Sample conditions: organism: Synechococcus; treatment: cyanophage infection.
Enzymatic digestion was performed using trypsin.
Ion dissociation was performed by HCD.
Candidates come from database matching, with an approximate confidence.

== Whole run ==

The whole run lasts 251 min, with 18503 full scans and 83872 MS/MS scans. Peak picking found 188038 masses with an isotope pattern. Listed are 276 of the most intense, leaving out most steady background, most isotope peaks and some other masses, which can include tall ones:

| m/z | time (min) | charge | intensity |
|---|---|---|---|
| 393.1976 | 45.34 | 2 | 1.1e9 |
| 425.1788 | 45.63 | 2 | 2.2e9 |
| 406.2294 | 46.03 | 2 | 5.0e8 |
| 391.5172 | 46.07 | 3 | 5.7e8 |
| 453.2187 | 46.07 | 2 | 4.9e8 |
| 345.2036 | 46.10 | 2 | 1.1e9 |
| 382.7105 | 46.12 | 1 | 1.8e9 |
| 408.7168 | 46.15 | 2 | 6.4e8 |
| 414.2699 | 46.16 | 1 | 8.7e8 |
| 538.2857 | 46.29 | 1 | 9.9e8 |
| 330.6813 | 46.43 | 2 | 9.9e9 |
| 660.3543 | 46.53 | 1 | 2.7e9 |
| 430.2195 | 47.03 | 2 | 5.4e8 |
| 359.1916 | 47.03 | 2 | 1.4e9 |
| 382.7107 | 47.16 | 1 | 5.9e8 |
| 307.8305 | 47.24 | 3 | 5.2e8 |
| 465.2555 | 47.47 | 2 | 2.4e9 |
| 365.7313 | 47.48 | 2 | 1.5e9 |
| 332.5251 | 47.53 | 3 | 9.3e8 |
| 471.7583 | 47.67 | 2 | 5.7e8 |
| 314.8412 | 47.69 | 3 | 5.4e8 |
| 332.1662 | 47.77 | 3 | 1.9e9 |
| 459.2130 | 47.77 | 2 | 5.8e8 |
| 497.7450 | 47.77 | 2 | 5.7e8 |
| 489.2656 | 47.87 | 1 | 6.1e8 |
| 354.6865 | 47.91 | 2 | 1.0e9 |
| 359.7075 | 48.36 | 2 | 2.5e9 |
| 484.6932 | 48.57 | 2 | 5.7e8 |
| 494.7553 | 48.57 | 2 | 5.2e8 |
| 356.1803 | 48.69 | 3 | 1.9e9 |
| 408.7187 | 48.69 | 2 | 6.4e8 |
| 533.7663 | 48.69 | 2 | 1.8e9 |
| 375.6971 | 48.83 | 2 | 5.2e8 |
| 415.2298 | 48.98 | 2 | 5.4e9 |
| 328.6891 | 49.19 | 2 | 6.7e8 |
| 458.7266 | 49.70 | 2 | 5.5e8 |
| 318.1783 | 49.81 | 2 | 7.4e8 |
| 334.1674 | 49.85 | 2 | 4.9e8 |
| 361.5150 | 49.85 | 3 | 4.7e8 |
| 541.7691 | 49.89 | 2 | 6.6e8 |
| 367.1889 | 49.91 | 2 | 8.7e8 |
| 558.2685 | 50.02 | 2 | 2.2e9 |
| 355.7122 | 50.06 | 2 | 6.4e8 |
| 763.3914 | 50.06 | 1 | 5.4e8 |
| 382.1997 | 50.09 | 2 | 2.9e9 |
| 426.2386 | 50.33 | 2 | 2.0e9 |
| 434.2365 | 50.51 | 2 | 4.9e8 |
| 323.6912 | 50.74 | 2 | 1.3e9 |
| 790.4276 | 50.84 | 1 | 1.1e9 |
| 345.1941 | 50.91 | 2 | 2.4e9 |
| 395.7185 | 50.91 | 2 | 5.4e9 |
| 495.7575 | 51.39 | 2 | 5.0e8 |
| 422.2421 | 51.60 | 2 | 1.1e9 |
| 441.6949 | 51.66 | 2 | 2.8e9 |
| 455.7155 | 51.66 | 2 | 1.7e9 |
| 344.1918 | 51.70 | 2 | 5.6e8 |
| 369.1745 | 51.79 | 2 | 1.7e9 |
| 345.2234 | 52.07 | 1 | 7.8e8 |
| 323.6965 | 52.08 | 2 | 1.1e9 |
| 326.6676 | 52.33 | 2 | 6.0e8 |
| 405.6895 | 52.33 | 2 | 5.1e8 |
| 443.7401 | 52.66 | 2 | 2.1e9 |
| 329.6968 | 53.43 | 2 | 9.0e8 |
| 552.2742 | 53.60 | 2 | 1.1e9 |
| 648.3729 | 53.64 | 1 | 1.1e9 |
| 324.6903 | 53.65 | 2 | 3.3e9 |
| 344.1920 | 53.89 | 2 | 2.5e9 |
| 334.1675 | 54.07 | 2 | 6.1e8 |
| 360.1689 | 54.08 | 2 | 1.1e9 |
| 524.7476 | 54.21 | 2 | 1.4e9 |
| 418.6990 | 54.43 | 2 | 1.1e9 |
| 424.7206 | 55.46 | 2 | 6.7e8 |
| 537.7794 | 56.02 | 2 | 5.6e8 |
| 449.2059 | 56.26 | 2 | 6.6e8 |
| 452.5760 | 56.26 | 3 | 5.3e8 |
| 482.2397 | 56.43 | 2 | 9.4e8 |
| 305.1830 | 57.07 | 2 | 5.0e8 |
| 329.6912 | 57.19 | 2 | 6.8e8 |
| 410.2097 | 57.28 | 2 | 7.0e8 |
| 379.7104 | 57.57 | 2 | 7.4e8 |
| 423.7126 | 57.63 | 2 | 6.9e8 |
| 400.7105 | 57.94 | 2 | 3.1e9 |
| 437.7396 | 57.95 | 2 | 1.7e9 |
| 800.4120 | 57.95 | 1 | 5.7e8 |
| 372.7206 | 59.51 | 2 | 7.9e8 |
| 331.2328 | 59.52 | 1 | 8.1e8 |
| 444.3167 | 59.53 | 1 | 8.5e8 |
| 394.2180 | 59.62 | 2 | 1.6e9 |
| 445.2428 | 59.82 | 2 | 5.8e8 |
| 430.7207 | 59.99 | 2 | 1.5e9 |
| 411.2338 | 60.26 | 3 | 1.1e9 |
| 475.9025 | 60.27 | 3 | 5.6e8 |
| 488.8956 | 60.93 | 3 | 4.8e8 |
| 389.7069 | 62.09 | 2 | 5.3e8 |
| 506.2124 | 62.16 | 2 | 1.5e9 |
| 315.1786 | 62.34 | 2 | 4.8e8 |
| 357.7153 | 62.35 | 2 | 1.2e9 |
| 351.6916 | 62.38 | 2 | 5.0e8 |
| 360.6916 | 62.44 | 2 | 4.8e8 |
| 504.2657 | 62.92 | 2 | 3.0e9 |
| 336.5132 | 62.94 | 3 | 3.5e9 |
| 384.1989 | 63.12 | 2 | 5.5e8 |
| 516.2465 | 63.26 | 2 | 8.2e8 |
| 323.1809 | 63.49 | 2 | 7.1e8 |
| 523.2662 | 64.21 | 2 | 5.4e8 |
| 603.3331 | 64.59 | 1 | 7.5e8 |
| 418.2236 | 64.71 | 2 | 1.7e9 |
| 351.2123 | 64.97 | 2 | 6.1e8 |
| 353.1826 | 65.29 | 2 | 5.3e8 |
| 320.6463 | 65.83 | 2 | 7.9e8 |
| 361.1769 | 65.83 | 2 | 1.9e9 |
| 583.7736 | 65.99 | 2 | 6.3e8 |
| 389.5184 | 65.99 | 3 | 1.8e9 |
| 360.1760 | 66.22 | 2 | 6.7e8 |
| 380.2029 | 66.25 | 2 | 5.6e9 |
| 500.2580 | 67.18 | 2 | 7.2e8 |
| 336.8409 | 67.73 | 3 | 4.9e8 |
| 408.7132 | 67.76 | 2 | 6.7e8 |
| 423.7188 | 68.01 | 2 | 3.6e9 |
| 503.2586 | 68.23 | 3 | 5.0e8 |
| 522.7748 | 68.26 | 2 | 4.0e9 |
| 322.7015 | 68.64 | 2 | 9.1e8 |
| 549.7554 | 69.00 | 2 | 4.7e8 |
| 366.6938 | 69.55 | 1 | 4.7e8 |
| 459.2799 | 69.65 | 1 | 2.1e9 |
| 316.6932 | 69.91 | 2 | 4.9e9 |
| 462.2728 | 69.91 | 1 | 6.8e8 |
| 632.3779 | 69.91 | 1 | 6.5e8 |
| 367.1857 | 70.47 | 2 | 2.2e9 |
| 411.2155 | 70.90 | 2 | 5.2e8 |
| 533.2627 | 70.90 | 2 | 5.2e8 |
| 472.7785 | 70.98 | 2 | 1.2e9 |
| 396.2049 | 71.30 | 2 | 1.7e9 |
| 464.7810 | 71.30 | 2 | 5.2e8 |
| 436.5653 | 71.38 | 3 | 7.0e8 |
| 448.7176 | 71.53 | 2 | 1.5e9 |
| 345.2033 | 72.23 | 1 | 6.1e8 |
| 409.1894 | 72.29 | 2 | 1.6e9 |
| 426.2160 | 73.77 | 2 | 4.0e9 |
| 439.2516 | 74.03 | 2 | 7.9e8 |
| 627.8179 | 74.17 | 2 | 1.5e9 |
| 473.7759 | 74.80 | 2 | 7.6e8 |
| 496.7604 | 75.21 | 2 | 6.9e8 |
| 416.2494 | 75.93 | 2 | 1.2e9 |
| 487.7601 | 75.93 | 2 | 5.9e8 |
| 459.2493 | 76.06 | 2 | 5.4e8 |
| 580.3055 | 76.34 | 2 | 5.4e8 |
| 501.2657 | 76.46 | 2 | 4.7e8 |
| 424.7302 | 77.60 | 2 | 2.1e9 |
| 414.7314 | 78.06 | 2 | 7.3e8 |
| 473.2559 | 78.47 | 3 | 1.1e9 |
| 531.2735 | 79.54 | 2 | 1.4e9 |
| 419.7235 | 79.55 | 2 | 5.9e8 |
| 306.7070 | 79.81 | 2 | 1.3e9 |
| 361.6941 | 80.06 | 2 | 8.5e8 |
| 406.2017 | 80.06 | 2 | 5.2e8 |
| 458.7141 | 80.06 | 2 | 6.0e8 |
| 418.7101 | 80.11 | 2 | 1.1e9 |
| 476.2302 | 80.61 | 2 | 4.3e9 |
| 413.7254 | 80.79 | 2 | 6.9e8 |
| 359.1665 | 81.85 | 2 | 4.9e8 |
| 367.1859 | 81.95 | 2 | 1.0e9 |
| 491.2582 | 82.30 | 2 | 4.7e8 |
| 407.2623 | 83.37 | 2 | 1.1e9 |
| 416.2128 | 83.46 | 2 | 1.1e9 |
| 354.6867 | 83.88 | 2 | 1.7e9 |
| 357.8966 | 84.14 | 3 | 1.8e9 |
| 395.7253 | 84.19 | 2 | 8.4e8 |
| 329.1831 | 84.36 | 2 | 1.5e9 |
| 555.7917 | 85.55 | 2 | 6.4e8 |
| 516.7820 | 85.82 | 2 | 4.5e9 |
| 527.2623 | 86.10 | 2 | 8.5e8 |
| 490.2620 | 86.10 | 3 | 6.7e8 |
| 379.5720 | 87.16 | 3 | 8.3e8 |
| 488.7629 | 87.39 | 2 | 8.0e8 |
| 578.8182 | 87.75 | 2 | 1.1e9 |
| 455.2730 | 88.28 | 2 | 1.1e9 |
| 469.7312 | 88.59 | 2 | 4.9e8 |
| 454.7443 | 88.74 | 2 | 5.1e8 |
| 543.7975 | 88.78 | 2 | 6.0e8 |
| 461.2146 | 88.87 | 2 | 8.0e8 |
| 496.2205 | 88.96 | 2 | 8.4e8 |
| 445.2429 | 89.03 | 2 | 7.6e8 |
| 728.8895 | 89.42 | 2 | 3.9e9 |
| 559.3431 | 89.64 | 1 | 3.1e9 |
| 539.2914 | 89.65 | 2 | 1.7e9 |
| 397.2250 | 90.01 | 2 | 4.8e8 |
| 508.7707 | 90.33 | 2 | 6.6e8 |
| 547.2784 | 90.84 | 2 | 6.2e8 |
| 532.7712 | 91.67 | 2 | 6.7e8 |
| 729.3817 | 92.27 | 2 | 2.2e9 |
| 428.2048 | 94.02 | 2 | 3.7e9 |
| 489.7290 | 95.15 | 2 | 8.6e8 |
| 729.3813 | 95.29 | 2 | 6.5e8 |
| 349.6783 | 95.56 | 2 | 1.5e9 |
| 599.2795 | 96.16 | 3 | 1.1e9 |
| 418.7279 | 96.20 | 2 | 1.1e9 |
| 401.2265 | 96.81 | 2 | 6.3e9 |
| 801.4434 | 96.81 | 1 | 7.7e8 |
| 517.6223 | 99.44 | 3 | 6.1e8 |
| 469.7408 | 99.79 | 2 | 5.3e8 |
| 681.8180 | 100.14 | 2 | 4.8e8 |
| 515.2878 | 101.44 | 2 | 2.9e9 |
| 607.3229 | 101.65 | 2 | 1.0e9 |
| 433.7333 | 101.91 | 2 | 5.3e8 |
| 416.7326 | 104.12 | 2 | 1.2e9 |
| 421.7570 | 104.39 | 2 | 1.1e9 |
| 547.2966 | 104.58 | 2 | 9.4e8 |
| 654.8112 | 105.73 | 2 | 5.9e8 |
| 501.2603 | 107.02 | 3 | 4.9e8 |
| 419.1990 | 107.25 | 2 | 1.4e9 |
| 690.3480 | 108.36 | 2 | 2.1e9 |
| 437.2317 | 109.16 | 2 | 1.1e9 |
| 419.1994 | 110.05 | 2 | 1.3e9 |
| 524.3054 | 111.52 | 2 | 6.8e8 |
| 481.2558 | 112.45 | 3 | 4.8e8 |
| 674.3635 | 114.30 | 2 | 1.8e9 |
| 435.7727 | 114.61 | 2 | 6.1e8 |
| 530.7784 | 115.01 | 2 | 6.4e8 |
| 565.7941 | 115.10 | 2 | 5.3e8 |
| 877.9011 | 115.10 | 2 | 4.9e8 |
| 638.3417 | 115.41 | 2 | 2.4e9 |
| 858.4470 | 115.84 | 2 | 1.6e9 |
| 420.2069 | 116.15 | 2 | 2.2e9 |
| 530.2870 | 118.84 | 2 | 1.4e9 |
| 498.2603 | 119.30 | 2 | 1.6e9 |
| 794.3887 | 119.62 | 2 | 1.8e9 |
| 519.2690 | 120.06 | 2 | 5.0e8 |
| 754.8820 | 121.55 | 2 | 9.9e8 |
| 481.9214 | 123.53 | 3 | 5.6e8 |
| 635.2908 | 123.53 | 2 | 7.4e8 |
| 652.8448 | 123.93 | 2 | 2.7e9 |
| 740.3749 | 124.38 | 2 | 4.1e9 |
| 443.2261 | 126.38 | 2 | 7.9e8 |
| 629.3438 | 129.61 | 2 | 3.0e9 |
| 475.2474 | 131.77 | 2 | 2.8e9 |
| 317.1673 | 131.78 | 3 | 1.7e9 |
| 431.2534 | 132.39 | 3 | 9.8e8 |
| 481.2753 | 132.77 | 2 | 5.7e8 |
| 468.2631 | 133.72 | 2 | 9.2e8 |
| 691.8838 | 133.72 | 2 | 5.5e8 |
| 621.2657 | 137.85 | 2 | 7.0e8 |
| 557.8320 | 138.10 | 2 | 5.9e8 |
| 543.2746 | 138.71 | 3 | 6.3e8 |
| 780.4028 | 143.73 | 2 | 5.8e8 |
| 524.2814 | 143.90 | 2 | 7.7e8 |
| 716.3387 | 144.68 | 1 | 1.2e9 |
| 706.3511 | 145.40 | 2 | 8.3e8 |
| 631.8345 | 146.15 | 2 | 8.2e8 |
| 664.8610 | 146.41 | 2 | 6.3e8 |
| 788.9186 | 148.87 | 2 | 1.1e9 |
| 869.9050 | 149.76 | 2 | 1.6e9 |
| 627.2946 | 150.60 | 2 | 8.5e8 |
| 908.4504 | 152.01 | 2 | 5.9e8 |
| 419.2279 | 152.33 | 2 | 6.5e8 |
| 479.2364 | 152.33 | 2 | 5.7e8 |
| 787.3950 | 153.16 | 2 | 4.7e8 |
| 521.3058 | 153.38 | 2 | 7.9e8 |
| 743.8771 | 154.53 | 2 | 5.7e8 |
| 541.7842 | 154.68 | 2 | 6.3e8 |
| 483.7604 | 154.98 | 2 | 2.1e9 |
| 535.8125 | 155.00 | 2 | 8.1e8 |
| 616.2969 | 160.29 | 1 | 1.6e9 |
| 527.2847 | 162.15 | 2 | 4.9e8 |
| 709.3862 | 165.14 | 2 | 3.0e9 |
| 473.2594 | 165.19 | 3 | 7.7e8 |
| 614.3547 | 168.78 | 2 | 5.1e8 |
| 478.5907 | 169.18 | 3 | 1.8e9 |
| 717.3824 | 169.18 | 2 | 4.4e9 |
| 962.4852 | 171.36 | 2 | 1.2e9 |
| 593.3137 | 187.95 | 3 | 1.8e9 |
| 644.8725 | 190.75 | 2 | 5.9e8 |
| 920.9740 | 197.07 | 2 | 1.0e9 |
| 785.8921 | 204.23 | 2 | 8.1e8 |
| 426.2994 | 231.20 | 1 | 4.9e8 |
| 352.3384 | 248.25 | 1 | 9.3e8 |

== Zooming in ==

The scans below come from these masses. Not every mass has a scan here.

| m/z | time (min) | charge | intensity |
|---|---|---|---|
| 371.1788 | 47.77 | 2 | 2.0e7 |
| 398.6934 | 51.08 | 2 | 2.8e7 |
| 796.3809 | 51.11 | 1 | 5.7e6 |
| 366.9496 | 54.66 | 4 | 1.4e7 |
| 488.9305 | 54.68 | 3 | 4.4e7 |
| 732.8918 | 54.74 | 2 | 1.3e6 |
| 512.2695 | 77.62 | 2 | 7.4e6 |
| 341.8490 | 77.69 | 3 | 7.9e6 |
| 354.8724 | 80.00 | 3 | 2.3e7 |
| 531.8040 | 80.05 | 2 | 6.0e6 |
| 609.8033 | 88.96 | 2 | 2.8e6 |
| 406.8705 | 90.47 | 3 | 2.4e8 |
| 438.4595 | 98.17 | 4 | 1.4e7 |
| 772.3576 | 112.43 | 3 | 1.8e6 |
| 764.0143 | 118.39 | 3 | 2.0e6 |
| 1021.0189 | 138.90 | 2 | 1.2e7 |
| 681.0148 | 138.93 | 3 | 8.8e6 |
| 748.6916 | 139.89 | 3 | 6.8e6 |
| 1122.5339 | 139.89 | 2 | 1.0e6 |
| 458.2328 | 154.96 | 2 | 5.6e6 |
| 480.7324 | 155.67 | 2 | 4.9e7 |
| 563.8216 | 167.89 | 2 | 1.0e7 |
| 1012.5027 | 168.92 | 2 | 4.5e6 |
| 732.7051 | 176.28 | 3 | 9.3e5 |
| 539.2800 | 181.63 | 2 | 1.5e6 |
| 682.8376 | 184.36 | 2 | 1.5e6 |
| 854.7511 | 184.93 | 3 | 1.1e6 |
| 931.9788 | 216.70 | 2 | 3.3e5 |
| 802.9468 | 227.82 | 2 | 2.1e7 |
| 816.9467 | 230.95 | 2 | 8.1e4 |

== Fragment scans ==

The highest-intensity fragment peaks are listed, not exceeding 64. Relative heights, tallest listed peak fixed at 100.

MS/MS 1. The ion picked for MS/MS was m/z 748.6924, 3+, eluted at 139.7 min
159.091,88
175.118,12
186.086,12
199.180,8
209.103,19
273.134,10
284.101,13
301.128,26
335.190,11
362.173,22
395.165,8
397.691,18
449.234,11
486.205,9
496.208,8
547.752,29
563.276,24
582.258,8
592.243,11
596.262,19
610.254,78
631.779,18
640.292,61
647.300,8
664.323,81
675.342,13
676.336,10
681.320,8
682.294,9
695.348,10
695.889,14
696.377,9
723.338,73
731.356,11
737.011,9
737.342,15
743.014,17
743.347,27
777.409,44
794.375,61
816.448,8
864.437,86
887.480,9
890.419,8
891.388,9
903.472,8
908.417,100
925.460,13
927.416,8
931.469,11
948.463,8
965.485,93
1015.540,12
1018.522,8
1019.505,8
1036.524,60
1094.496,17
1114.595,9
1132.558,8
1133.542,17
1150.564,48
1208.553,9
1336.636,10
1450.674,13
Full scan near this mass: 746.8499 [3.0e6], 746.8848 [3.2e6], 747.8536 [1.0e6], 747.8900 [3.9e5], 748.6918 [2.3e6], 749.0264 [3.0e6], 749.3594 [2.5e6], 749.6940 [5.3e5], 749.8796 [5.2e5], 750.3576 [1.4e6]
Putative IDs:
- HADATNIANWNATSITNNSTK 0.99
Ion assignments: b9 908.42; y9 965.49; immonium W 159.09; y8 864.44; y6 664.32; b6 610.25; b7 723.34; b12^2 640.29; b8 794.38; y10 1036.52; y11 1150.56; y7 777.41; b10^2 547.75; prec-NH3^3 M+1 743.35; internal-NW 301.13; y5 563.28; b7^2 362.17; b11-NH3^2 596.26; b2 209.10; b8^2 397.69; b12-NH3^2 631.78; prec-NH3^3 743.01; b10 1094.50; y11-NH3 1133.54; y13 1450.67; internal-AN 186.09; b6-H2O 592.24; y4 449.23; y3 335.19; y12 1336.64; a7 695.35; y5-H2O^2 273.13; b9-NH3 891.39; internal-ANWN 486.21; a6 582.26; b5 496.21; y9-NH3 948.46; y6-NH3 647.30; y11-H2O 1132.56; b4 395.17

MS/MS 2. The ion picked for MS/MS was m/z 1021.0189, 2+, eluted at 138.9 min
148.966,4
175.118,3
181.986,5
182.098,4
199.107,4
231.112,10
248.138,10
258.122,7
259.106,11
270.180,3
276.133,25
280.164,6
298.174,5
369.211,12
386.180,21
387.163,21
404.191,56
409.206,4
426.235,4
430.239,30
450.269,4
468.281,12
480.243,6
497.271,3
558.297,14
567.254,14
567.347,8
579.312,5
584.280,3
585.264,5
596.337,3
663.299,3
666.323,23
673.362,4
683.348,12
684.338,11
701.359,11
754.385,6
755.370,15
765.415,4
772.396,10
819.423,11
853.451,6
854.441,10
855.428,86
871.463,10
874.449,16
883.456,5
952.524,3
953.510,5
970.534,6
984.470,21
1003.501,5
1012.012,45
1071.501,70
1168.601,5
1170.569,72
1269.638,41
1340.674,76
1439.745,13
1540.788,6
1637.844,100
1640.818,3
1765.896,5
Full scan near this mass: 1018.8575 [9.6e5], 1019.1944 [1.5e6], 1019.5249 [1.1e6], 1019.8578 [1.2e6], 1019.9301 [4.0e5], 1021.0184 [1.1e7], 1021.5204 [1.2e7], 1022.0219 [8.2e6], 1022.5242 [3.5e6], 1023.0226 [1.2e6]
Putative IDs:
- QFQPTVAVVSEPAEQPASR 0.99
Ion assignments: y16 1637.84; y8 855.43; y13 1340.67; y11 1170.57; y10 1071.50; b3 404.19; prec-H2O^2 1012.01; y12 1269.64; y4 430.24; b2 276.13; b3-H2O 386.18; y9 984.47; b3-NH3 387.16; y17-H2O^2 874.45; b7-NH3 755.37; y5 558.30; y14 1439.75; internal-PTVAV 468.28; b6-H2O 683.35; internal-PTVA 369.21; y16^2 819.42; b2-NH3 259.11; b6-NH3 684.34; b6 701.36; b8-NH3 854.44; b8 871.46; a2 248.14; b7 772.40; internal-PTVAVV 567.35; b2-H2O 258.12; y15 1540.79; b9 970.53; b7-H2O 754.39; internal-PTV-H2O 280.16; b8-H2O 853.45; y17^2 883.46; b5-NH3 585.26; b9-NH3 953.51; y17 1765.90; internal-PTV 298.17; b11-H2O 1168.60; a6 673.36; internal-QPTV 426.24; internal-PT 199.11; b9-H2O 952.52; y1 175.12; b5-H2O 584.28; internal-VAV 270.18

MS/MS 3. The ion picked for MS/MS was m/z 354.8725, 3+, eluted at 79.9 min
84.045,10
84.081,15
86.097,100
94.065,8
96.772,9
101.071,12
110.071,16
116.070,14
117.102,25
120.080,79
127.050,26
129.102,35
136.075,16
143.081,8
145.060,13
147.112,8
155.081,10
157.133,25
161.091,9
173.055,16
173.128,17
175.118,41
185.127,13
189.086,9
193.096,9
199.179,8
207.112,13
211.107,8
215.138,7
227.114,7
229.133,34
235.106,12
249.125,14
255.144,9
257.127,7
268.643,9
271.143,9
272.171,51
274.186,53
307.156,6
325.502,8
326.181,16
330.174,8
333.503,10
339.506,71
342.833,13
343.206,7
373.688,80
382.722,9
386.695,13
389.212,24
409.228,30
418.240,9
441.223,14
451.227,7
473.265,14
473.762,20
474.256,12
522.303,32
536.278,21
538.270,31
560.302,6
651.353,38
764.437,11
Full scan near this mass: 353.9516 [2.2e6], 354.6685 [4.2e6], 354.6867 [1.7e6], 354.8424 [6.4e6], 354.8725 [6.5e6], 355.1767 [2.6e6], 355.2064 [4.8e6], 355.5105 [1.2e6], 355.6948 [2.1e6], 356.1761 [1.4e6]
Putative IDs:
- VQALLEHPR 0.99
Ion assignments: immonium L/I 86.10; y2 272.17; y1 175.12; y5 651.35; y4 538.27; y3 409.23; immonium H 110.07; y5^2 326.18; y8-H2O^2 473.27; immonium Q 101.07; y6 764.44; immonium E-H2O 84.05; y7^2 418.24; y2-NH3 255.14; y6^2 382.72; b2-NH3 211.11

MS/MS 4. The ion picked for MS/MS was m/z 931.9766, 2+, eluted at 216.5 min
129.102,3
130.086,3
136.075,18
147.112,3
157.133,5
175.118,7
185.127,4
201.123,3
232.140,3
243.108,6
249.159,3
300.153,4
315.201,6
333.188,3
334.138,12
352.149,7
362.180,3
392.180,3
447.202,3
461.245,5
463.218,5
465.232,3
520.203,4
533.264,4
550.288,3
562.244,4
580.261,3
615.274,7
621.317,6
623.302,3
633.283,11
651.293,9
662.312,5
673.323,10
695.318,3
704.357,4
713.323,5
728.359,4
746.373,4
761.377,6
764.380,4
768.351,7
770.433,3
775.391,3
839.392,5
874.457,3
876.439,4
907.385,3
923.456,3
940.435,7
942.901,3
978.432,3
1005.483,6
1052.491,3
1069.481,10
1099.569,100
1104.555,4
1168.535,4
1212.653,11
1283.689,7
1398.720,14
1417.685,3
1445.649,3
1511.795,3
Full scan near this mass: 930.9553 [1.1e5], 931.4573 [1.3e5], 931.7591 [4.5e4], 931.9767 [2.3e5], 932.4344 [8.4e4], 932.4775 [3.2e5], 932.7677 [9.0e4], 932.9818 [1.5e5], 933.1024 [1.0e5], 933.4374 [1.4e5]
Putative IDs:
- STYIDALPQLVEAETGR 0.99
Ion assignments: y10 1099.57; immonium Y 136.08; y13 1398.72; b3-H2O 334.14; y11 1212.65; b6-H2O 633.28; b6 651.29; y12 1283.69; y1 175.12; b3 352.15; y7 761.38; y6 662.31; internal-AL-CO 157.13; internal-YIDA 463.22; internal-IDA 300.15; b5-H2O 562.24; internal-AL 185.13; y5 533.26; b7 764.38; b7-H2O 746.37; a6 623.30; b4 465.23; y3 333.19; internal-YID 392.18; y10^2 550.29; b5 580.26; y14 1511.80; y8 874.46; prec-NH3^2 923.46; y2 232.14

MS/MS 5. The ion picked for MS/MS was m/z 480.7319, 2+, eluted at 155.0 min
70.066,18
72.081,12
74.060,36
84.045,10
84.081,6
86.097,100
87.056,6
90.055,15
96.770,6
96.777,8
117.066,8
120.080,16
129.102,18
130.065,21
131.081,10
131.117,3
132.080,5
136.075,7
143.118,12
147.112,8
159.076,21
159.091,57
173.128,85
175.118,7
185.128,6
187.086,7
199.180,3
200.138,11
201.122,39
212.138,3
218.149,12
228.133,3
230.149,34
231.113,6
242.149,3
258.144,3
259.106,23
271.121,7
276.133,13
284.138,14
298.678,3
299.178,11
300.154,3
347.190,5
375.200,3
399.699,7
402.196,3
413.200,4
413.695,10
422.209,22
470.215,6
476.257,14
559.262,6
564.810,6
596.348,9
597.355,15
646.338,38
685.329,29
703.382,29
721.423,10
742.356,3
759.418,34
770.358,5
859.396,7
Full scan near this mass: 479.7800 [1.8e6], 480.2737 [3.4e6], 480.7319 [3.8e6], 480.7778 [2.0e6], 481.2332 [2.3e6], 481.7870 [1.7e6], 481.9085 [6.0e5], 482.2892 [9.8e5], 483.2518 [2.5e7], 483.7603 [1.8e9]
Putative IDs:
- TGDKPWWA 0.99
Ion assignments: immonium W 159.09; a1 74.06; b6 685.33; b2 159.08; immonium P 70.07; y1 90.06; y2 276.13; a2 131.08; y7 859.40; y4 559.26; immonium K-NH3 84.08; internal-PWW 470.22; b4 402.20

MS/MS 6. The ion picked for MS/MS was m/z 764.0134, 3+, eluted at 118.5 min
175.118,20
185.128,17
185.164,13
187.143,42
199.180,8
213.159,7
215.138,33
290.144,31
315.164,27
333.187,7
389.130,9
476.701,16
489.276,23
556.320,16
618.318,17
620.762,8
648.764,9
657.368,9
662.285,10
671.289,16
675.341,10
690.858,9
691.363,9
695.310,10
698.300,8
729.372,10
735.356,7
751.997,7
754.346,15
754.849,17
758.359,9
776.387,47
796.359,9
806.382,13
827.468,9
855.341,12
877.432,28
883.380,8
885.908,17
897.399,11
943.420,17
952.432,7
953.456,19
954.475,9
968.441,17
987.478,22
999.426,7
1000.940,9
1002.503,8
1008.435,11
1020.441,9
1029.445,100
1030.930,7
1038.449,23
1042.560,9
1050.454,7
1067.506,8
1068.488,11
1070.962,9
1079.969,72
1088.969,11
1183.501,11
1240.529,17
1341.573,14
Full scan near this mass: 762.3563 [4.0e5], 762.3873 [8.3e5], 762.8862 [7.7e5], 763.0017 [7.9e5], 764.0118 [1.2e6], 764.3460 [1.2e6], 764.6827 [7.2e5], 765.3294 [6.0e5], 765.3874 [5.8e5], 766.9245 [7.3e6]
Putative IDs:
- ITGDDW(+31.99)DRGEHVTGTEGVSAR 0.35
Ion assignments: y19-H2O^2 1029.45; y20-H2O^2 1079.97; y8 776.39; a2 187.14; b2 215.14; y9 877.43; internal-GVSA 315.16; y5 489.28; y19^2 1038.45; y1 175.12; y6 618.32; y17-H2O^2 943.42; y16-H2O^2 885.91; y20^2 1088.97; internal-TGDD 389.13; y18-H2O^2 1000.94; b11-H2O^2 648.76; b12-H2O^2 698.30; y3 333.19; y17^2 952.43

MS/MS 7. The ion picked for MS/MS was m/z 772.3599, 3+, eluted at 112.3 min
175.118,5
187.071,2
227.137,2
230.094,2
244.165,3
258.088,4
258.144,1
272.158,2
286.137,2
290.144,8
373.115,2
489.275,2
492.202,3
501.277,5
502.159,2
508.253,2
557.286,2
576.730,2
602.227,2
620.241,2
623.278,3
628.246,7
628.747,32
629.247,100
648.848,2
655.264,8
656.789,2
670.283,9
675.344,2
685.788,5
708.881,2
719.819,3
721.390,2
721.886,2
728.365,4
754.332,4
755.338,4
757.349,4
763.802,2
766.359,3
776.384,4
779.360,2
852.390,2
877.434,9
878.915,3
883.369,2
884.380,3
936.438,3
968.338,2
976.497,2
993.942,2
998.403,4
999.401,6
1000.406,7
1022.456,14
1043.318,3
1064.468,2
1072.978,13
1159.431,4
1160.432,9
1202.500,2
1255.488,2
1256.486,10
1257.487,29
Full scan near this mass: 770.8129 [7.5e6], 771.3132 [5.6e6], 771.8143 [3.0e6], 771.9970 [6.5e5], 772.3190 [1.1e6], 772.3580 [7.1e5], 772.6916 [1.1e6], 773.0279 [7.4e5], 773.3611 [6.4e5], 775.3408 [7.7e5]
Putative IDs:
- (+57.02)-ITGDDWDRGEHVTGTEGVSAR 0.85
Ion assignments: y19^2 1022.46; y20^2 1072.98; y9 877.43; b11^2 670.28; b8-NH3 M+1 1000.41; b8-NH3 999.40; y1 175.12; y8 776.38; y14^2 728.37; a2 244.17; prec-H2O^3 766.36; y16^2 878.92; b12^2 719.82; y17^2 936.44; b10 1202.50; y10 976.50; y20-NH3^2 1064.47; b2 272.16; y5 489.28; internal-EGV 286.14; y11^2 557.29; y18^2 993.94; internal-VTG 258.14

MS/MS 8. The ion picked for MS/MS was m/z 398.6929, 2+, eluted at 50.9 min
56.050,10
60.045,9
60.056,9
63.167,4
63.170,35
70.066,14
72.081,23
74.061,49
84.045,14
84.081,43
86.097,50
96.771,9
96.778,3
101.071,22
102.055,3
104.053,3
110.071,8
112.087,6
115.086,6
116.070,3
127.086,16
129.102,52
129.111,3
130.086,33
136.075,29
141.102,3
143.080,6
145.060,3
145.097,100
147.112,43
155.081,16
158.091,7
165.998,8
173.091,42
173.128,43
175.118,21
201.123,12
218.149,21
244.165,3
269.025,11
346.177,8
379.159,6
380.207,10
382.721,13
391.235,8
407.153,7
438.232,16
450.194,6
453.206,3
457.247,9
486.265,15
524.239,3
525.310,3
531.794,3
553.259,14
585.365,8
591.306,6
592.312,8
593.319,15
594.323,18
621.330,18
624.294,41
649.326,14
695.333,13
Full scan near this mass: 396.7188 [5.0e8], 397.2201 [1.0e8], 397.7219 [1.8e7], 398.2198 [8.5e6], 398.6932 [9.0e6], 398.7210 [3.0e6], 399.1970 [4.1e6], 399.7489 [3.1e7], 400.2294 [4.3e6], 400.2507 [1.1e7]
Putative IDs:
- TAADGYAK 0.99
Ion assignments: a2 145.10; y1-H2O 129.10; a1 74.06; y1 147.11; immonium K-NH3 84.08; b2 173.09; y6 624.29; y1-NH3 130.09; immonium Y 136.08; y2 218.15; y4 438.23; b2-H2O 155.08; y5 553.26; y7 695.33; y2-NH3 201.12; internal-ADGY 407.15; internal-AA-CO 115.09; internal-AA 143.08

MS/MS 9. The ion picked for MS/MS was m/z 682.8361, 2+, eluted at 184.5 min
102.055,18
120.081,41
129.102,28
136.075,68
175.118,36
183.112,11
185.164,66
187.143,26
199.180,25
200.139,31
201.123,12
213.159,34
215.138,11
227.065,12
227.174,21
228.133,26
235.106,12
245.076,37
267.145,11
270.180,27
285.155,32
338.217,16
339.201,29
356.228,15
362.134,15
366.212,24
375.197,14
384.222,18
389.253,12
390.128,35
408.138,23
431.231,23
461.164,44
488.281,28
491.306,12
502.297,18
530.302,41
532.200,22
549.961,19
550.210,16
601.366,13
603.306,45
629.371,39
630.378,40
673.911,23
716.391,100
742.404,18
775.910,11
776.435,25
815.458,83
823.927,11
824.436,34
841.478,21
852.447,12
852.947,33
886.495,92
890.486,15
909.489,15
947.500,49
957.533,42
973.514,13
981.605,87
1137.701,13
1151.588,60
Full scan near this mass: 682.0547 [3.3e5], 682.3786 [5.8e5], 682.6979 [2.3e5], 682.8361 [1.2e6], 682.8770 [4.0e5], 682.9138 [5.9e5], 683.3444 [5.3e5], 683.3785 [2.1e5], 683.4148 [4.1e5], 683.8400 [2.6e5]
Putative IDs:
- EDYAAVLDLAER 0.99
Ion assignments: y6 716.39; y8 886.50; y7 815.46; immonium Y 136.08; y5 603.31; b4-H2O 461.16; y9 957.53; b2 245.08; y1 175.12; b3-H2O 390.13; y4 488.28; b3 408.14; b5-H2O 532.20; a1 102.06; b5 550.21; y3 375.20; b2-H2O 227.07

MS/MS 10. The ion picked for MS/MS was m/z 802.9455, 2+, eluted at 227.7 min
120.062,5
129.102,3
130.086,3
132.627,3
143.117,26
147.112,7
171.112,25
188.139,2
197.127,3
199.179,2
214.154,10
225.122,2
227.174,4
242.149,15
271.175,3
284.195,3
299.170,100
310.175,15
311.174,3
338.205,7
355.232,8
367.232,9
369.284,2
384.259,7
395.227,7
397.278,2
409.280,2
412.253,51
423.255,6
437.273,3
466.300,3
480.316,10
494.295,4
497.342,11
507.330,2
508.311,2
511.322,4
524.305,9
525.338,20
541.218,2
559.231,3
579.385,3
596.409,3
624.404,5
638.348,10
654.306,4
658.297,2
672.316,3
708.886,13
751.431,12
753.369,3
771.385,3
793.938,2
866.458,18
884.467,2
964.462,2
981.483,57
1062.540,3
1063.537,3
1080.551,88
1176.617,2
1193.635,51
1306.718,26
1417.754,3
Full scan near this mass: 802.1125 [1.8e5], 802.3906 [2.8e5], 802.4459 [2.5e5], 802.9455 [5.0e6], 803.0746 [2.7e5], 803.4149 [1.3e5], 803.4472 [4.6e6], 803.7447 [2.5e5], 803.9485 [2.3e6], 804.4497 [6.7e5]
Putative IDs:
- GIQLLVDDLNTLYK 0.99
Ion assignments: b3 299.17; y9 1080.55; y8 981.48; b4 412.25; y10 1193.64; a2 143.12; y11 1306.72; b2 171.11; b5 525.34; y7 866.46; y2 310.18; internal-IQ 242.15; y12-H2O^2 708.89; y6 751.43; a5 497.34; y5 638.35; internal-IQ-CO 214.15; y4 524.31; internal-IQL 355.23; a4 384.26; y1 147.11; b4-NH3 395.23; y3 423.26; b6 624.40; internal-LL 227.17; y9-H2O M+1 1063.54; y1-H2O 129.10; a3 271.18; y1-NH3 130.09; y9-H2O 1062.54; a6 596.41; y12-NH3 1417.75; y8-NH3 964.46; y10-NH3 1176.62; b5-NH3 508.31; prec-H2O^2 793.94; internal-LL-CO 199.18; b5-H2O 507.33

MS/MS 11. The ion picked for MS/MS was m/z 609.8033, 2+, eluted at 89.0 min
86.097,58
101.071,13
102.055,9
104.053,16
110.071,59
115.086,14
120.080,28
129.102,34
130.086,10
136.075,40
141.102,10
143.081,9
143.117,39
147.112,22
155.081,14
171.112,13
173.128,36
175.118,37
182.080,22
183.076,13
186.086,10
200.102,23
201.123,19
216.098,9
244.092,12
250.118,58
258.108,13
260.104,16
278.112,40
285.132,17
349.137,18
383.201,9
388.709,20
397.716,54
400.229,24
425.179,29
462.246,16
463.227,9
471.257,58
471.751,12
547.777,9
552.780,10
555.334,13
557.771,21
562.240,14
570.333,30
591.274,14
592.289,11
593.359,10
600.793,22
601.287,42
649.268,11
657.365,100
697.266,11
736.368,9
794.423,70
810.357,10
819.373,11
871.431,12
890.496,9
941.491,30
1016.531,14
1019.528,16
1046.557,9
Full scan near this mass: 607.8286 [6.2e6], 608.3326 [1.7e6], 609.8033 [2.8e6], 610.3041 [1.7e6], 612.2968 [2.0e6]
Putative IDs:
- NYFHSVAPQR 0.99
Ion assignments: y6 657.37; y7 794.42; immonium H 110.07; a2 250.12; y7^2 397.72; prec-NH3^2 601.29; b2 278.11; immonium Y 136.08; internal-VA-CO 143.12; y1 175.12; y8 941.49; y5 570.33; b3 425.18; immonium F 120.08; y3 400.23; prec-H2O^2 600.79; y7-H2O^2 388.71; internal-FH 285.13; y8-H2O^2 462.25; b2-H2O 260.10; b4 562.24; immonium Q 101.07; internal-VA 171.11; b5 649.27; b7 819.37; y9^2 552.78; y3-NH3 383.20

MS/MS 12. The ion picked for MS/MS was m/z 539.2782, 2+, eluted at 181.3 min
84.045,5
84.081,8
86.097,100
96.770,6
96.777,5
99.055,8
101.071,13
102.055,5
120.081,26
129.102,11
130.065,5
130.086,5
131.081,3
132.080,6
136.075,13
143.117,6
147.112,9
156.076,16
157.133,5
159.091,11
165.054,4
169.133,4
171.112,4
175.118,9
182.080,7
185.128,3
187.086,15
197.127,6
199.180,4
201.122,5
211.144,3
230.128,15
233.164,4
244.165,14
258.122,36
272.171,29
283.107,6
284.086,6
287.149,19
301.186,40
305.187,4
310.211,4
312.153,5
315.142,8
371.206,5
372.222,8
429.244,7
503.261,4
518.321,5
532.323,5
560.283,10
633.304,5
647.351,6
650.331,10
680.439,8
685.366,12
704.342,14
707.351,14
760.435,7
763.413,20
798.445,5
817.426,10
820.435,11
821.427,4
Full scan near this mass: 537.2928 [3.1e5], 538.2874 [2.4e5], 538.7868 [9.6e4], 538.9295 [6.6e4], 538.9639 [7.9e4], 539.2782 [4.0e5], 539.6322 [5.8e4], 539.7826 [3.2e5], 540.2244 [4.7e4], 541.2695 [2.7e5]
Putative IDs:
- AWLFM(+57.02)GAPK 0.50
Ion assignments: immonium L/I 86.10; b2 258.12; immonium F 120.08; a2 230.13; y2 244.17; y6 707.35; immonium W 159.09; y7 820.44; y1-H2O 129.10; y5 560.28; y1 147.11; y4 372.22; immonium K-NH3 84.08; b3 371.21; y1-NH3 130.09

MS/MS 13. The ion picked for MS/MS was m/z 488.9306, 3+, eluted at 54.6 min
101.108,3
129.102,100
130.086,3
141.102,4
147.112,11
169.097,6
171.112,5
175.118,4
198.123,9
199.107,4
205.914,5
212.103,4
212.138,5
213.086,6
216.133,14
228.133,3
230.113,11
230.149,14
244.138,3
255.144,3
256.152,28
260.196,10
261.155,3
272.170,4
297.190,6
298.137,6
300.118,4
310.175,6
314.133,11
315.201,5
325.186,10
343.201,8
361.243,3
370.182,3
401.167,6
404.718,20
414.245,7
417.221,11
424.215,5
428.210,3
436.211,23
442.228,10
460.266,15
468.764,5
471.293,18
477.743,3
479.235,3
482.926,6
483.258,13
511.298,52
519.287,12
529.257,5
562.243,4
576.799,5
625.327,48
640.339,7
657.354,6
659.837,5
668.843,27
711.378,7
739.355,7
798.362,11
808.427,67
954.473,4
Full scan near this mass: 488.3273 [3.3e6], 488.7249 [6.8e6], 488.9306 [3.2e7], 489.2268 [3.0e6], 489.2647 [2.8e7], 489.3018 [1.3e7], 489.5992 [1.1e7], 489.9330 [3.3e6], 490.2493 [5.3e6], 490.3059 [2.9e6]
Putative IDs:
- KSPDTKPAEPAAPR 0.99
Ion assignments: y8 808.43; y5 511.30; y12^2 625.33; y5^2 256.15; y13^2 668.84; y8^2 404.72; b2 216.13; internal-TK 230.15; prec-NH3^3 483.26; y10^2 519.29; y12^3 417.22; internal-PDT 314.13; internal-PDTK 442.23; b2-H2O 198.12; y6 640.34; y4 414.25; y7 711.38; b6 657.35; internal-PA 169.10; internal-PD 213.09; internal-KPA 297.19; prec-H2O^3 482.93; internal-PAE 298.14; internal-SPDT 401.17; b5 529.26; y9^2 468.76; y13-H2O^2 659.84; y11^2 576.80; internal-TK-H2O 212.14; y1 175.12; b2-NH3 199.11; b9 954.47; internal-PA-CO 141.10; internal-SPD 300.12; y2 272.17; b9^2 477.74; b4 428.21; a1 101.11; y2-NH3 255.14

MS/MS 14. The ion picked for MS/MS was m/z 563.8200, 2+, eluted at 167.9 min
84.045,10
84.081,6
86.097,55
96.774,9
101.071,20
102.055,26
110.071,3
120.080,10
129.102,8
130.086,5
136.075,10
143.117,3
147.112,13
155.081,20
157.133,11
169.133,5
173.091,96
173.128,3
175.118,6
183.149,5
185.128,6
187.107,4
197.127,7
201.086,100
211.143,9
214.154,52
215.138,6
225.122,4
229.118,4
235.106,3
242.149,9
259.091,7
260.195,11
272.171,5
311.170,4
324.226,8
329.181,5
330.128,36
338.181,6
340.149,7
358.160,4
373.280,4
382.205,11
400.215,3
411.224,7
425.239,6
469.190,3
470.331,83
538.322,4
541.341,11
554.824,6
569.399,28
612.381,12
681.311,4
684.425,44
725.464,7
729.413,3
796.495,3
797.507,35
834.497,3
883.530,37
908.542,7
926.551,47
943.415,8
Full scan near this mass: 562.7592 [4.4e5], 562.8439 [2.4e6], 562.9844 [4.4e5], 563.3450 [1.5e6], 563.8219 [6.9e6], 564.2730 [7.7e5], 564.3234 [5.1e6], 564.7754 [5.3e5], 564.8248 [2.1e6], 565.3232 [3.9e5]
Putative IDs:
- AEELDVPLLK 0.99
Ion assignments: b2 201.09; a2 173.09; y4 470.33; immonium L/I 86.10; y8 926.55; y6 684.43; b3 330.13; y7 797.51; y5 569.40; immonium E 102.06; y1 147.11; y2 260.20; immonium E-H2O 84.05; internal-PL 211.14; internal-PLL 324.23; y1-H2O 129.10; y8-H2O 908.54; internal-ELD-H2O 340.15; internal-VP 197.13; internal-EE 259.09; immonium K-NH3 84.08; internal-LDVP 425.24; y1-NH3 130.09; internal-VP-CO 169.13; internal-PL-CO 183.15; internal-LD 229.12; y3 373.28; internal-ELD 358.16

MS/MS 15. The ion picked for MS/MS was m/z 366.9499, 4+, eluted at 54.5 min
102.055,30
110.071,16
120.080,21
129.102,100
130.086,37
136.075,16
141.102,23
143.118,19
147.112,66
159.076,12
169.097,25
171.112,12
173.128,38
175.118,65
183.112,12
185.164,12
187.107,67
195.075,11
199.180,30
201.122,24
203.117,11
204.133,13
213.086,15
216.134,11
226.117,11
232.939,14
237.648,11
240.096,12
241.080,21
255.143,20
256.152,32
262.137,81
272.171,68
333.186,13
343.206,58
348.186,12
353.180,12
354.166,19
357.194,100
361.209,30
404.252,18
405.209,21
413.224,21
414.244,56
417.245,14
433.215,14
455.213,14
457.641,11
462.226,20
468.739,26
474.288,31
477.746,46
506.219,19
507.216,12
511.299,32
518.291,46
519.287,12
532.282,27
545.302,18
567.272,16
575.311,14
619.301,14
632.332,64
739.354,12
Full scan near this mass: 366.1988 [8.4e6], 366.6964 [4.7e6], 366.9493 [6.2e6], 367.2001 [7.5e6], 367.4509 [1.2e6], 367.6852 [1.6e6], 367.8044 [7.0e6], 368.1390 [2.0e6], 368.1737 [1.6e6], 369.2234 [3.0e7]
The same neutral mass as scan 13, at another charge and at about the same time. Recurring here: scan 13's b2, b9^2, y1, y2, y4, y5, y5^2 and y10^2.
Putative IDs:
- KSPDTKPAEPAAPR 0.99
Ion assignments: y2 272.17; y1 175.12; y3 343.21; y4 414.24; b9^2 477.75; y5 511.30; y5^2 256.15; immonium E 102.06; b9-H2O^2 468.74; b8^2 413.22; y2-NH3 255.14; y10^2 519.29; b2 216.13

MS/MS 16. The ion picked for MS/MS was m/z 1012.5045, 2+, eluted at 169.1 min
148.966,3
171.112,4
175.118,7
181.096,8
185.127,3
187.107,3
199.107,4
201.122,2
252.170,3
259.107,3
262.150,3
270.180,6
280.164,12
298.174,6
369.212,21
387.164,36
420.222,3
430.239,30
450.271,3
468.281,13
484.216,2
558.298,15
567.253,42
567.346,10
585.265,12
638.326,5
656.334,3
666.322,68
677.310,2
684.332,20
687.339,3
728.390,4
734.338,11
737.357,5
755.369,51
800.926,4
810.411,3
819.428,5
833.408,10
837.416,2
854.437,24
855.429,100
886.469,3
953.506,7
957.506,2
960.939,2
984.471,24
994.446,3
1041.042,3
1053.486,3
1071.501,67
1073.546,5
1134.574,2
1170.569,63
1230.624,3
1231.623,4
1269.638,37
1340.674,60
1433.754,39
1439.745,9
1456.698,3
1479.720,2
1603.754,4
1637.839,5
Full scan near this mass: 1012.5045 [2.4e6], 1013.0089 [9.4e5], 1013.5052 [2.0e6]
Relative to scan 2, the neutral mass is about 17.03 Da lighter. Shared peaks include scan 2's y9, y10, y11, y12, y13, y14, y16 and y16^2. Shifted by that mass: that scan's b2 to 259.11, b3 to 387.16, b6 to 684.33, b7 to 755.37, b8 to 854.44.
Putative IDs:
- (-17.03)-QFQPTVAVVSEPAEQPASR 0.99
Ion assignments: y8 855.43; b6-H2O 666.32; y10 1071.50; y11 1170.57; y13 1340.67; b7 755.37; b5-H2O 567.25; y12 1269.64; b3 387.16; y4 430.24; b8 854.44; y9 984.47; internal-PTVA 369.21; b6 684.33; y5 558.30; internal-PTVAV 468.28; internal-PTV-H2O 280.16; b5 585.27; internal-PTVAVV 567.35; y14 1439.75; internal-PT-H2O 181.10; b9 953.51; y1 175.12; internal-PTV 298.17; internal-VAV 270.18; y16^2 819.43; b7-H2O 737.36; y16 1637.84; internal-PT 199.11; internal-VA 171.11; y2 262.15; a6 656.33; b2 259.11; y6 687.34; y10-H2O 1053.49; internal-VS 187.11; b8-NH3 837.42; internal-TV 201.12; b4 484.22

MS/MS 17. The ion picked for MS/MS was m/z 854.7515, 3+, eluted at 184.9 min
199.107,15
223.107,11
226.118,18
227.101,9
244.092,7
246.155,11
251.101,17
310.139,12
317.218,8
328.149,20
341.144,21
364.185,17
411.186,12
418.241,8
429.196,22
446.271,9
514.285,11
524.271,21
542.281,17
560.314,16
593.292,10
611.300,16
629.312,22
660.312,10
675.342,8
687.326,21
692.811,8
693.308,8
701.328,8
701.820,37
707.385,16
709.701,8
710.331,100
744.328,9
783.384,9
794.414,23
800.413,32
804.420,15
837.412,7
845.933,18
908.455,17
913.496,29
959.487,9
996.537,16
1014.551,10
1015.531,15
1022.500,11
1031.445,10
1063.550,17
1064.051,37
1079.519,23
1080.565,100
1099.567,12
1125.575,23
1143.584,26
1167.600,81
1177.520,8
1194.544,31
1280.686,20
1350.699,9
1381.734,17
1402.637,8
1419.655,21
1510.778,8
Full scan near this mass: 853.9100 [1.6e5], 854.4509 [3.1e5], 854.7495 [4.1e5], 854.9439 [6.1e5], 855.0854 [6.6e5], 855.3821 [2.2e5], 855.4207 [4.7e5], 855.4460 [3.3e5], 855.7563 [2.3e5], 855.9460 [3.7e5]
Putative IDs:
- DSDLK(+57.02)ALLTEPQDGNNSFNSLAR 0.40
- (+57.02)-DSDLKALLTEPQDGNNSFNSLAR 0.10
- DSD(+57.02)LKALLTEPQDGNNSFNSLAR 0.10
- D(+57.02)SDLKALLTEPQDGNNSFNSLAR 0.05
Ion assignments for the first candidate: y13^2 710.33; y13-NH3^2 701.82; b7 800.41; y11 1194.54; b8 913.50; b10 1143.58; y7 794.41; y10 1079.52; b10-H2O 1125.58; y13 1419.66; internal-PQD 341.14; b6 687.33; internal-TEP 328.15; internal-PQ 226.12; y8 908.46; b9-H2O 996.54; y6 707.39; y5 560.31; internal-EP-CO 199.11; internal-TEP-H2O 310.14; y2 246.16; y9 1022.50; b9 1014.55; y4 446.27; internal-EP 227.10; b7-NH3 783.38; y13-NH3 1402.64; y13-H2O^2 701.33; y11-NH3 1177.52; internal-QD 244.09

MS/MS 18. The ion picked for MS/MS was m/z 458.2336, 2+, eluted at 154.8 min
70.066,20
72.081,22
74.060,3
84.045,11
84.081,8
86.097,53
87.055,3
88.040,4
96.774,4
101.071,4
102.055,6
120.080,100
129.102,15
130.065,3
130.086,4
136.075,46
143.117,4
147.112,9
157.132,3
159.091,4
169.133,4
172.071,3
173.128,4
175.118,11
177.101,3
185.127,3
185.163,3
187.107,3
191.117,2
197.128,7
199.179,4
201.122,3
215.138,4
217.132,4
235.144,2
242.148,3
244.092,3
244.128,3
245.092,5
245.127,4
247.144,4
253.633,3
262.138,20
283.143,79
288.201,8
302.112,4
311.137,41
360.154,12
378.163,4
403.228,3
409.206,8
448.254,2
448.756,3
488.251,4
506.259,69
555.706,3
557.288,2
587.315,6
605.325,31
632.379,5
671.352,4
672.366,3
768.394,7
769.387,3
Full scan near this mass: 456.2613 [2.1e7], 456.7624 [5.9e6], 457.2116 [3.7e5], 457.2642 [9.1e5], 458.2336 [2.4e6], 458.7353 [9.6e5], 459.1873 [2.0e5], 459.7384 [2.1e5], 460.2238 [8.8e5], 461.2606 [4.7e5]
Putative IDs:
- FYVPFDK 0.99
Ion assignments: immonium F 120.08; a2 283.14; y4 506.26; immonium Y 136.08; b2 311.14; y5 605.33; immonium V 72.08; y2 262.14; immonium P 70.07; y1-H2O 129.10; internal-PFD 360.15; y1 147.11; immonium K-NH3 84.08; y3 409.21; y6 768.39; internal-VP 197.13; y5-H2O 587.32; internal-VP-CO 169.13; y4-H2O 488.25; internal-PF 245.13; y1-NH3 130.09; immonium D 88.04; internal-PF-CO 217.13; y2-H2O 244.13; y4^2 253.63

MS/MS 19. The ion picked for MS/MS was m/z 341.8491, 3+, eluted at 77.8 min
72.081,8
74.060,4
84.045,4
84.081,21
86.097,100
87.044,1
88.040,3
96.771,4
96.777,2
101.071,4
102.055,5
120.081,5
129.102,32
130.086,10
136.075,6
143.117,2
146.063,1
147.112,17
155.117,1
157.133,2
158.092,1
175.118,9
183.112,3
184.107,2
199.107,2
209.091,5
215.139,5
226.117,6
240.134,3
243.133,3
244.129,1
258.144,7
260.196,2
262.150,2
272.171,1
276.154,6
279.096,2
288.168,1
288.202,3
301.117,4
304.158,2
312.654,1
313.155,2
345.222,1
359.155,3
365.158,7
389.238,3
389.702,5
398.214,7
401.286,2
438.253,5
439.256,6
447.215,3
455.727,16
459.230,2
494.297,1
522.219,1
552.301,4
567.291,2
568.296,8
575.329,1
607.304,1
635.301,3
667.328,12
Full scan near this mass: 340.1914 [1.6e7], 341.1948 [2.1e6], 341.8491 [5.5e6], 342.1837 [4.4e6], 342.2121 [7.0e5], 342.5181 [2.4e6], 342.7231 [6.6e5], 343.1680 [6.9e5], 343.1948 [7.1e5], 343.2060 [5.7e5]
Putative IDs:
- IDKDYLEK 0.99
Ion assignments: immonium L/I 86.10; y1-H2O 129.10; immonium K-NH3 84.08; y1 147.11; y7^2 455.73; y5 667.33; y1-NH3 130.09; y2-H2O 258.14; y6^2 398.21; immonium Y 136.08; y2 276.15; y6-NH3^2 389.70; immonium E 102.06; internal-LE-CO 215.14; immonium E-H2O 84.05; y4 552.30; y1^2 74.06; y3 389.24; internal-LE 243.13; immonium D 88.04; internal-DKD 359.16; b5 635.30; y7-NH3^2 447.22; internal-DY 279.10; a5 607.30; internal-DK 244.13; internal-DKDY 522.22

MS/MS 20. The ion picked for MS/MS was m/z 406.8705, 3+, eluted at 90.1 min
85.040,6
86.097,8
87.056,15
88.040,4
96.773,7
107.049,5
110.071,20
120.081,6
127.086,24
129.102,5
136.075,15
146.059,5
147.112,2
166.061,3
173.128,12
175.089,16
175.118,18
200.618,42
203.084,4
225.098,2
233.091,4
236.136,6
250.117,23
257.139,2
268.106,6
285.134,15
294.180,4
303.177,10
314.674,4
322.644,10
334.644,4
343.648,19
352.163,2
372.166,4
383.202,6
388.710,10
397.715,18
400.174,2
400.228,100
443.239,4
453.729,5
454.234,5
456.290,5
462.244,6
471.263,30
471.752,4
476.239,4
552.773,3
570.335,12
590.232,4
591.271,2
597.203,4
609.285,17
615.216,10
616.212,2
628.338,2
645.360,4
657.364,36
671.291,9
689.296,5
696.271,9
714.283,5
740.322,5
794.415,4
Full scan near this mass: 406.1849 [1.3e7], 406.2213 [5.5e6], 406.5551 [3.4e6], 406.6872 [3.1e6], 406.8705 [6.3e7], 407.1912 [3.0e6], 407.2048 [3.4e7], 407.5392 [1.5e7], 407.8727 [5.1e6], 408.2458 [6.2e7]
The same neutral mass as scan 11, in a different charge state. Recurring here: scan 11's y1, y3, y5, y6, y7, y7^2 and y9^2.
Putative IDs:
- NYFHSVAPQR 0.99
Ion assignments: y3 400.23; y3^2 200.62; y6 657.36; y4 471.26; a2 250.12; immonium H 110.07; y1 175.12; y7^2 397.72; internal-FH 285.13; immonium Y 136.08; a1 87.06; y5 570.34; y2 303.18; y7-H2O^2 388.71; y3-NH3 383.20; y4^2 236.14; immonium F 120.08; y8-H2O^2 462.24; y4-NH3 454.23; y7 794.42; internal-FHS 372.17; y9^2 552.77; internal-HS 225.10; internal-FH-CO 257.14

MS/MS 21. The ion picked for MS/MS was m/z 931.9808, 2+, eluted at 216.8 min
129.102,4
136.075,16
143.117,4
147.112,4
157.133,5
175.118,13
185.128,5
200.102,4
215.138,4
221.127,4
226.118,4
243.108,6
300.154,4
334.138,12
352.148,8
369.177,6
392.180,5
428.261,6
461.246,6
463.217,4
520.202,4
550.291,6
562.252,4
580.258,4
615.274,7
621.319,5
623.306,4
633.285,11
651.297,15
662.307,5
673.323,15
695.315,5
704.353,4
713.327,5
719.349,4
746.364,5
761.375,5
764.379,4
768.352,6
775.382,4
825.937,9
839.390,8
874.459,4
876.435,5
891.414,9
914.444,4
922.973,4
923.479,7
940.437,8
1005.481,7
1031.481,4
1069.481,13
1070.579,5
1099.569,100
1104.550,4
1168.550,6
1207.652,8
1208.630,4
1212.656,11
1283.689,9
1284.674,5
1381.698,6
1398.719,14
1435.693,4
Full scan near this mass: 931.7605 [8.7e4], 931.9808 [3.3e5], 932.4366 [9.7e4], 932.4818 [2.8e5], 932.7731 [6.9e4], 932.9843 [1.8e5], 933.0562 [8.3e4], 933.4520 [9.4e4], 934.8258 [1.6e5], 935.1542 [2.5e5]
The same precursor as scan 4 and at about the same time. The peaks in common include that scan's y6, y7, y8, y10, y10^2, y11, y12 and y13.
Putative IDs:
- STYIDALPQLVEAETGR 0.99
Ion assignments: y10 1099.57; immonium Y 136.08; b6 651.30; y13 1398.72; y1 175.12; b3-H2O 334.14; y11 1212.66; b6-H2O 633.29; y12 1283.69; b3 352.15; prec-H2O^2 M+1 923.48; y13-NH3 1381.70; y10^2 550.29; internal-AL-CO 157.13; y7 761.38; internal-AL 185.13; y6 662.31; internal-YID 392.18; b7-H2O 746.36; internal-YIDA 463.22; internal-IDA 300.15; y8 874.46; b5 580.26; b5-H2O 562.25; internal-PQ 226.12; b7 764.38; prec-H2O^2 922.97

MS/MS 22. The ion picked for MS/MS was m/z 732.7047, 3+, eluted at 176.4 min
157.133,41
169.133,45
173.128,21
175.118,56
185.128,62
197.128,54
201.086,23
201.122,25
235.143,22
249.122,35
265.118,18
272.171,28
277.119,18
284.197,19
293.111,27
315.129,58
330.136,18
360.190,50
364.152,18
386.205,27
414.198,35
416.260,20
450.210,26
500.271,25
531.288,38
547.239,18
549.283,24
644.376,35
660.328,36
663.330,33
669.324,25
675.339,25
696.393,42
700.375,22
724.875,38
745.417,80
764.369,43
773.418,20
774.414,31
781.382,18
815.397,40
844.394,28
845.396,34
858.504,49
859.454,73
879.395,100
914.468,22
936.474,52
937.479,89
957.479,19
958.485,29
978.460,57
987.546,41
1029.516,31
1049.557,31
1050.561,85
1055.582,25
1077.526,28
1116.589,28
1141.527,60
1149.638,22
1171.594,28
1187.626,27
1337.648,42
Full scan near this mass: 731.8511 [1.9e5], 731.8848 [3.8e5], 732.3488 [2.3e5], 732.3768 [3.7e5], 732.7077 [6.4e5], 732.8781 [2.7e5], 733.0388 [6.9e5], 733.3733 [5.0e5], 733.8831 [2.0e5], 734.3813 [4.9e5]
Putative IDs:
- IAVTDPVYPVYVDTNVM(+15.99)AGR 0.99
Ion assignments: y8 879.40; b8 859.45; b2 185.13; y10 1141.53; y9 978.46; y1 175.12; internal-PVY 360.19; y7 764.37; b7 696.39; y12 1337.65; a2 157.13; y8-CH4SO 815.40; y12-H2O^2 660.33; y6 663.33; y10-CH4SO 1077.53; y4 450.21; b10 1055.58; y12^2 669.32; b5 500.27; y5 549.28; y9-CH4SO 914.47; y7-CH4SO 700.38; b3 284.20
Likely also present: ADQVIYLLQEDR/2 at m/z 731.88, with b3 315.13; b4 414.20; y6 773.42; y7 936.47; y8 1049.56

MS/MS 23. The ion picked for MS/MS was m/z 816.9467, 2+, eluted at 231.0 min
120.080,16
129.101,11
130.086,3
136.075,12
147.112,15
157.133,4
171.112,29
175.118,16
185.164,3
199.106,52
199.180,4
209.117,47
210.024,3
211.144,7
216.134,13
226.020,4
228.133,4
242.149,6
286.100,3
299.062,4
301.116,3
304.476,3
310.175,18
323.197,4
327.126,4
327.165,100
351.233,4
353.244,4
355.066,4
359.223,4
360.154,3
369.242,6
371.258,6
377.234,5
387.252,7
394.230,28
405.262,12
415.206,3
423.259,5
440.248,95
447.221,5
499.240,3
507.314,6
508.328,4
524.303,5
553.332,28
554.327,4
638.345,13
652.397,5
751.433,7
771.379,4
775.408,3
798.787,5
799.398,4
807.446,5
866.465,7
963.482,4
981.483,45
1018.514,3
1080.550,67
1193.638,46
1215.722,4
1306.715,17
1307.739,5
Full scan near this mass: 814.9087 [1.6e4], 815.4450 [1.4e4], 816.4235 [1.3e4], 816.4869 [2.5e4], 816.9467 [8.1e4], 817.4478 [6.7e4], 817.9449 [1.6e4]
Compared with scan 10, this peptide measures about 28.00 Da heavier. Shared peaks include that scan's y4, y5, y6, y7, y8, y9, y10 and y11. Moved by the same mass: scan 10's b3 to 327.17, b4 to 440.25, b5 to 553.33, b6 to 652.40.
Putative IDs:
- (+27.99)-GIQLLVDDLNTLYK 0.90
Ion assignments: b3 327.17; b4 440.25; y9 1080.55; b2 199.11; y10 1193.64; y8 981.48; a2 171.11; b5 553.33; y2 310.18; y11 1306.72; y1 147.11; y5 638.35; immonium Y 136.08; y1-H2O 129.10; y6 751.43; y7 866.47; internal-IQ 242.15; b6 652.40; y3 423.26; y4 524.30; internal-LN 228.13; y8-H2O 963.48; y1-NH3 130.09

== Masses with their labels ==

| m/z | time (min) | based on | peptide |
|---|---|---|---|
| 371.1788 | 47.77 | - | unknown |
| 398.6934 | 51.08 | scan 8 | TAADGYAK |
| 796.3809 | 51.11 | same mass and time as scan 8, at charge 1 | TAADGYAK |
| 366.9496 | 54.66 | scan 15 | KSPDTKPAEPAAPR |
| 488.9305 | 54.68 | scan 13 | KSPDTKPAEPAAPR |
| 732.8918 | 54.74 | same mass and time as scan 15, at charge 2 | KSPDTKPAEPAAPR |
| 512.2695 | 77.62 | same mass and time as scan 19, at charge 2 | IDKDYLEK |
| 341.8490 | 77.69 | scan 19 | IDKDYLEK |
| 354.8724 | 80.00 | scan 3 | VQALLEHPR |
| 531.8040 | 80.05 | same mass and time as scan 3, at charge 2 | VQALLEHPR |
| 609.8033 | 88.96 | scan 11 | NYFHSVAPQR |
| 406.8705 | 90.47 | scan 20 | NYFHSVAPQR |
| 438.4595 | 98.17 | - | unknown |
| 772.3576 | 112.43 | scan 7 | (+57.02)-ITGDDWDRGEHVTGTEGVSAR |
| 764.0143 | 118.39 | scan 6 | ITGDDW(+31.99)DRGEHVTGTEGVSAR (only a guess) |
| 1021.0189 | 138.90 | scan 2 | QFQPTVAVVSEPAEQPASR |
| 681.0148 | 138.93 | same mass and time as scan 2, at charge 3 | QFQPTVAVVSEPAEQPASR |
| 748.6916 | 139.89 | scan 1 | HADATNIANWNATSITNNSTK |
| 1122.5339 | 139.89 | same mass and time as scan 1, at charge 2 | HADATNIANWNATSITNNSTK |
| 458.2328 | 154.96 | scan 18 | FYVPFDK |
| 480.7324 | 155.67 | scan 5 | TGDKPWWA |
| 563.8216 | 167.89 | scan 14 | AEELDVPLLK |
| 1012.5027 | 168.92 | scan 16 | (-17.03)-QFQPTVAVVSEPAEQPASR |
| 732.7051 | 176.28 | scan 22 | IAVTDPVYPVYVDTNVM(+15.99)AGR |
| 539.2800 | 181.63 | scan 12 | AWLFM(+57.02)GAPK (only a guess) |
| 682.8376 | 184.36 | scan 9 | EDYAAVLDLAER |
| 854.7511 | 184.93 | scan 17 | DSDLK(+57.02)ALLTEPQDGNNSFNSLAR (only a guess) |
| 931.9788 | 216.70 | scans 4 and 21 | STYIDALPQLVEAETGR |
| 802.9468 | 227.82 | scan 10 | GIQLLVDDLNTLYK |
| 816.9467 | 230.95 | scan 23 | (+27.99)-GIQLLVDDLNTLYK |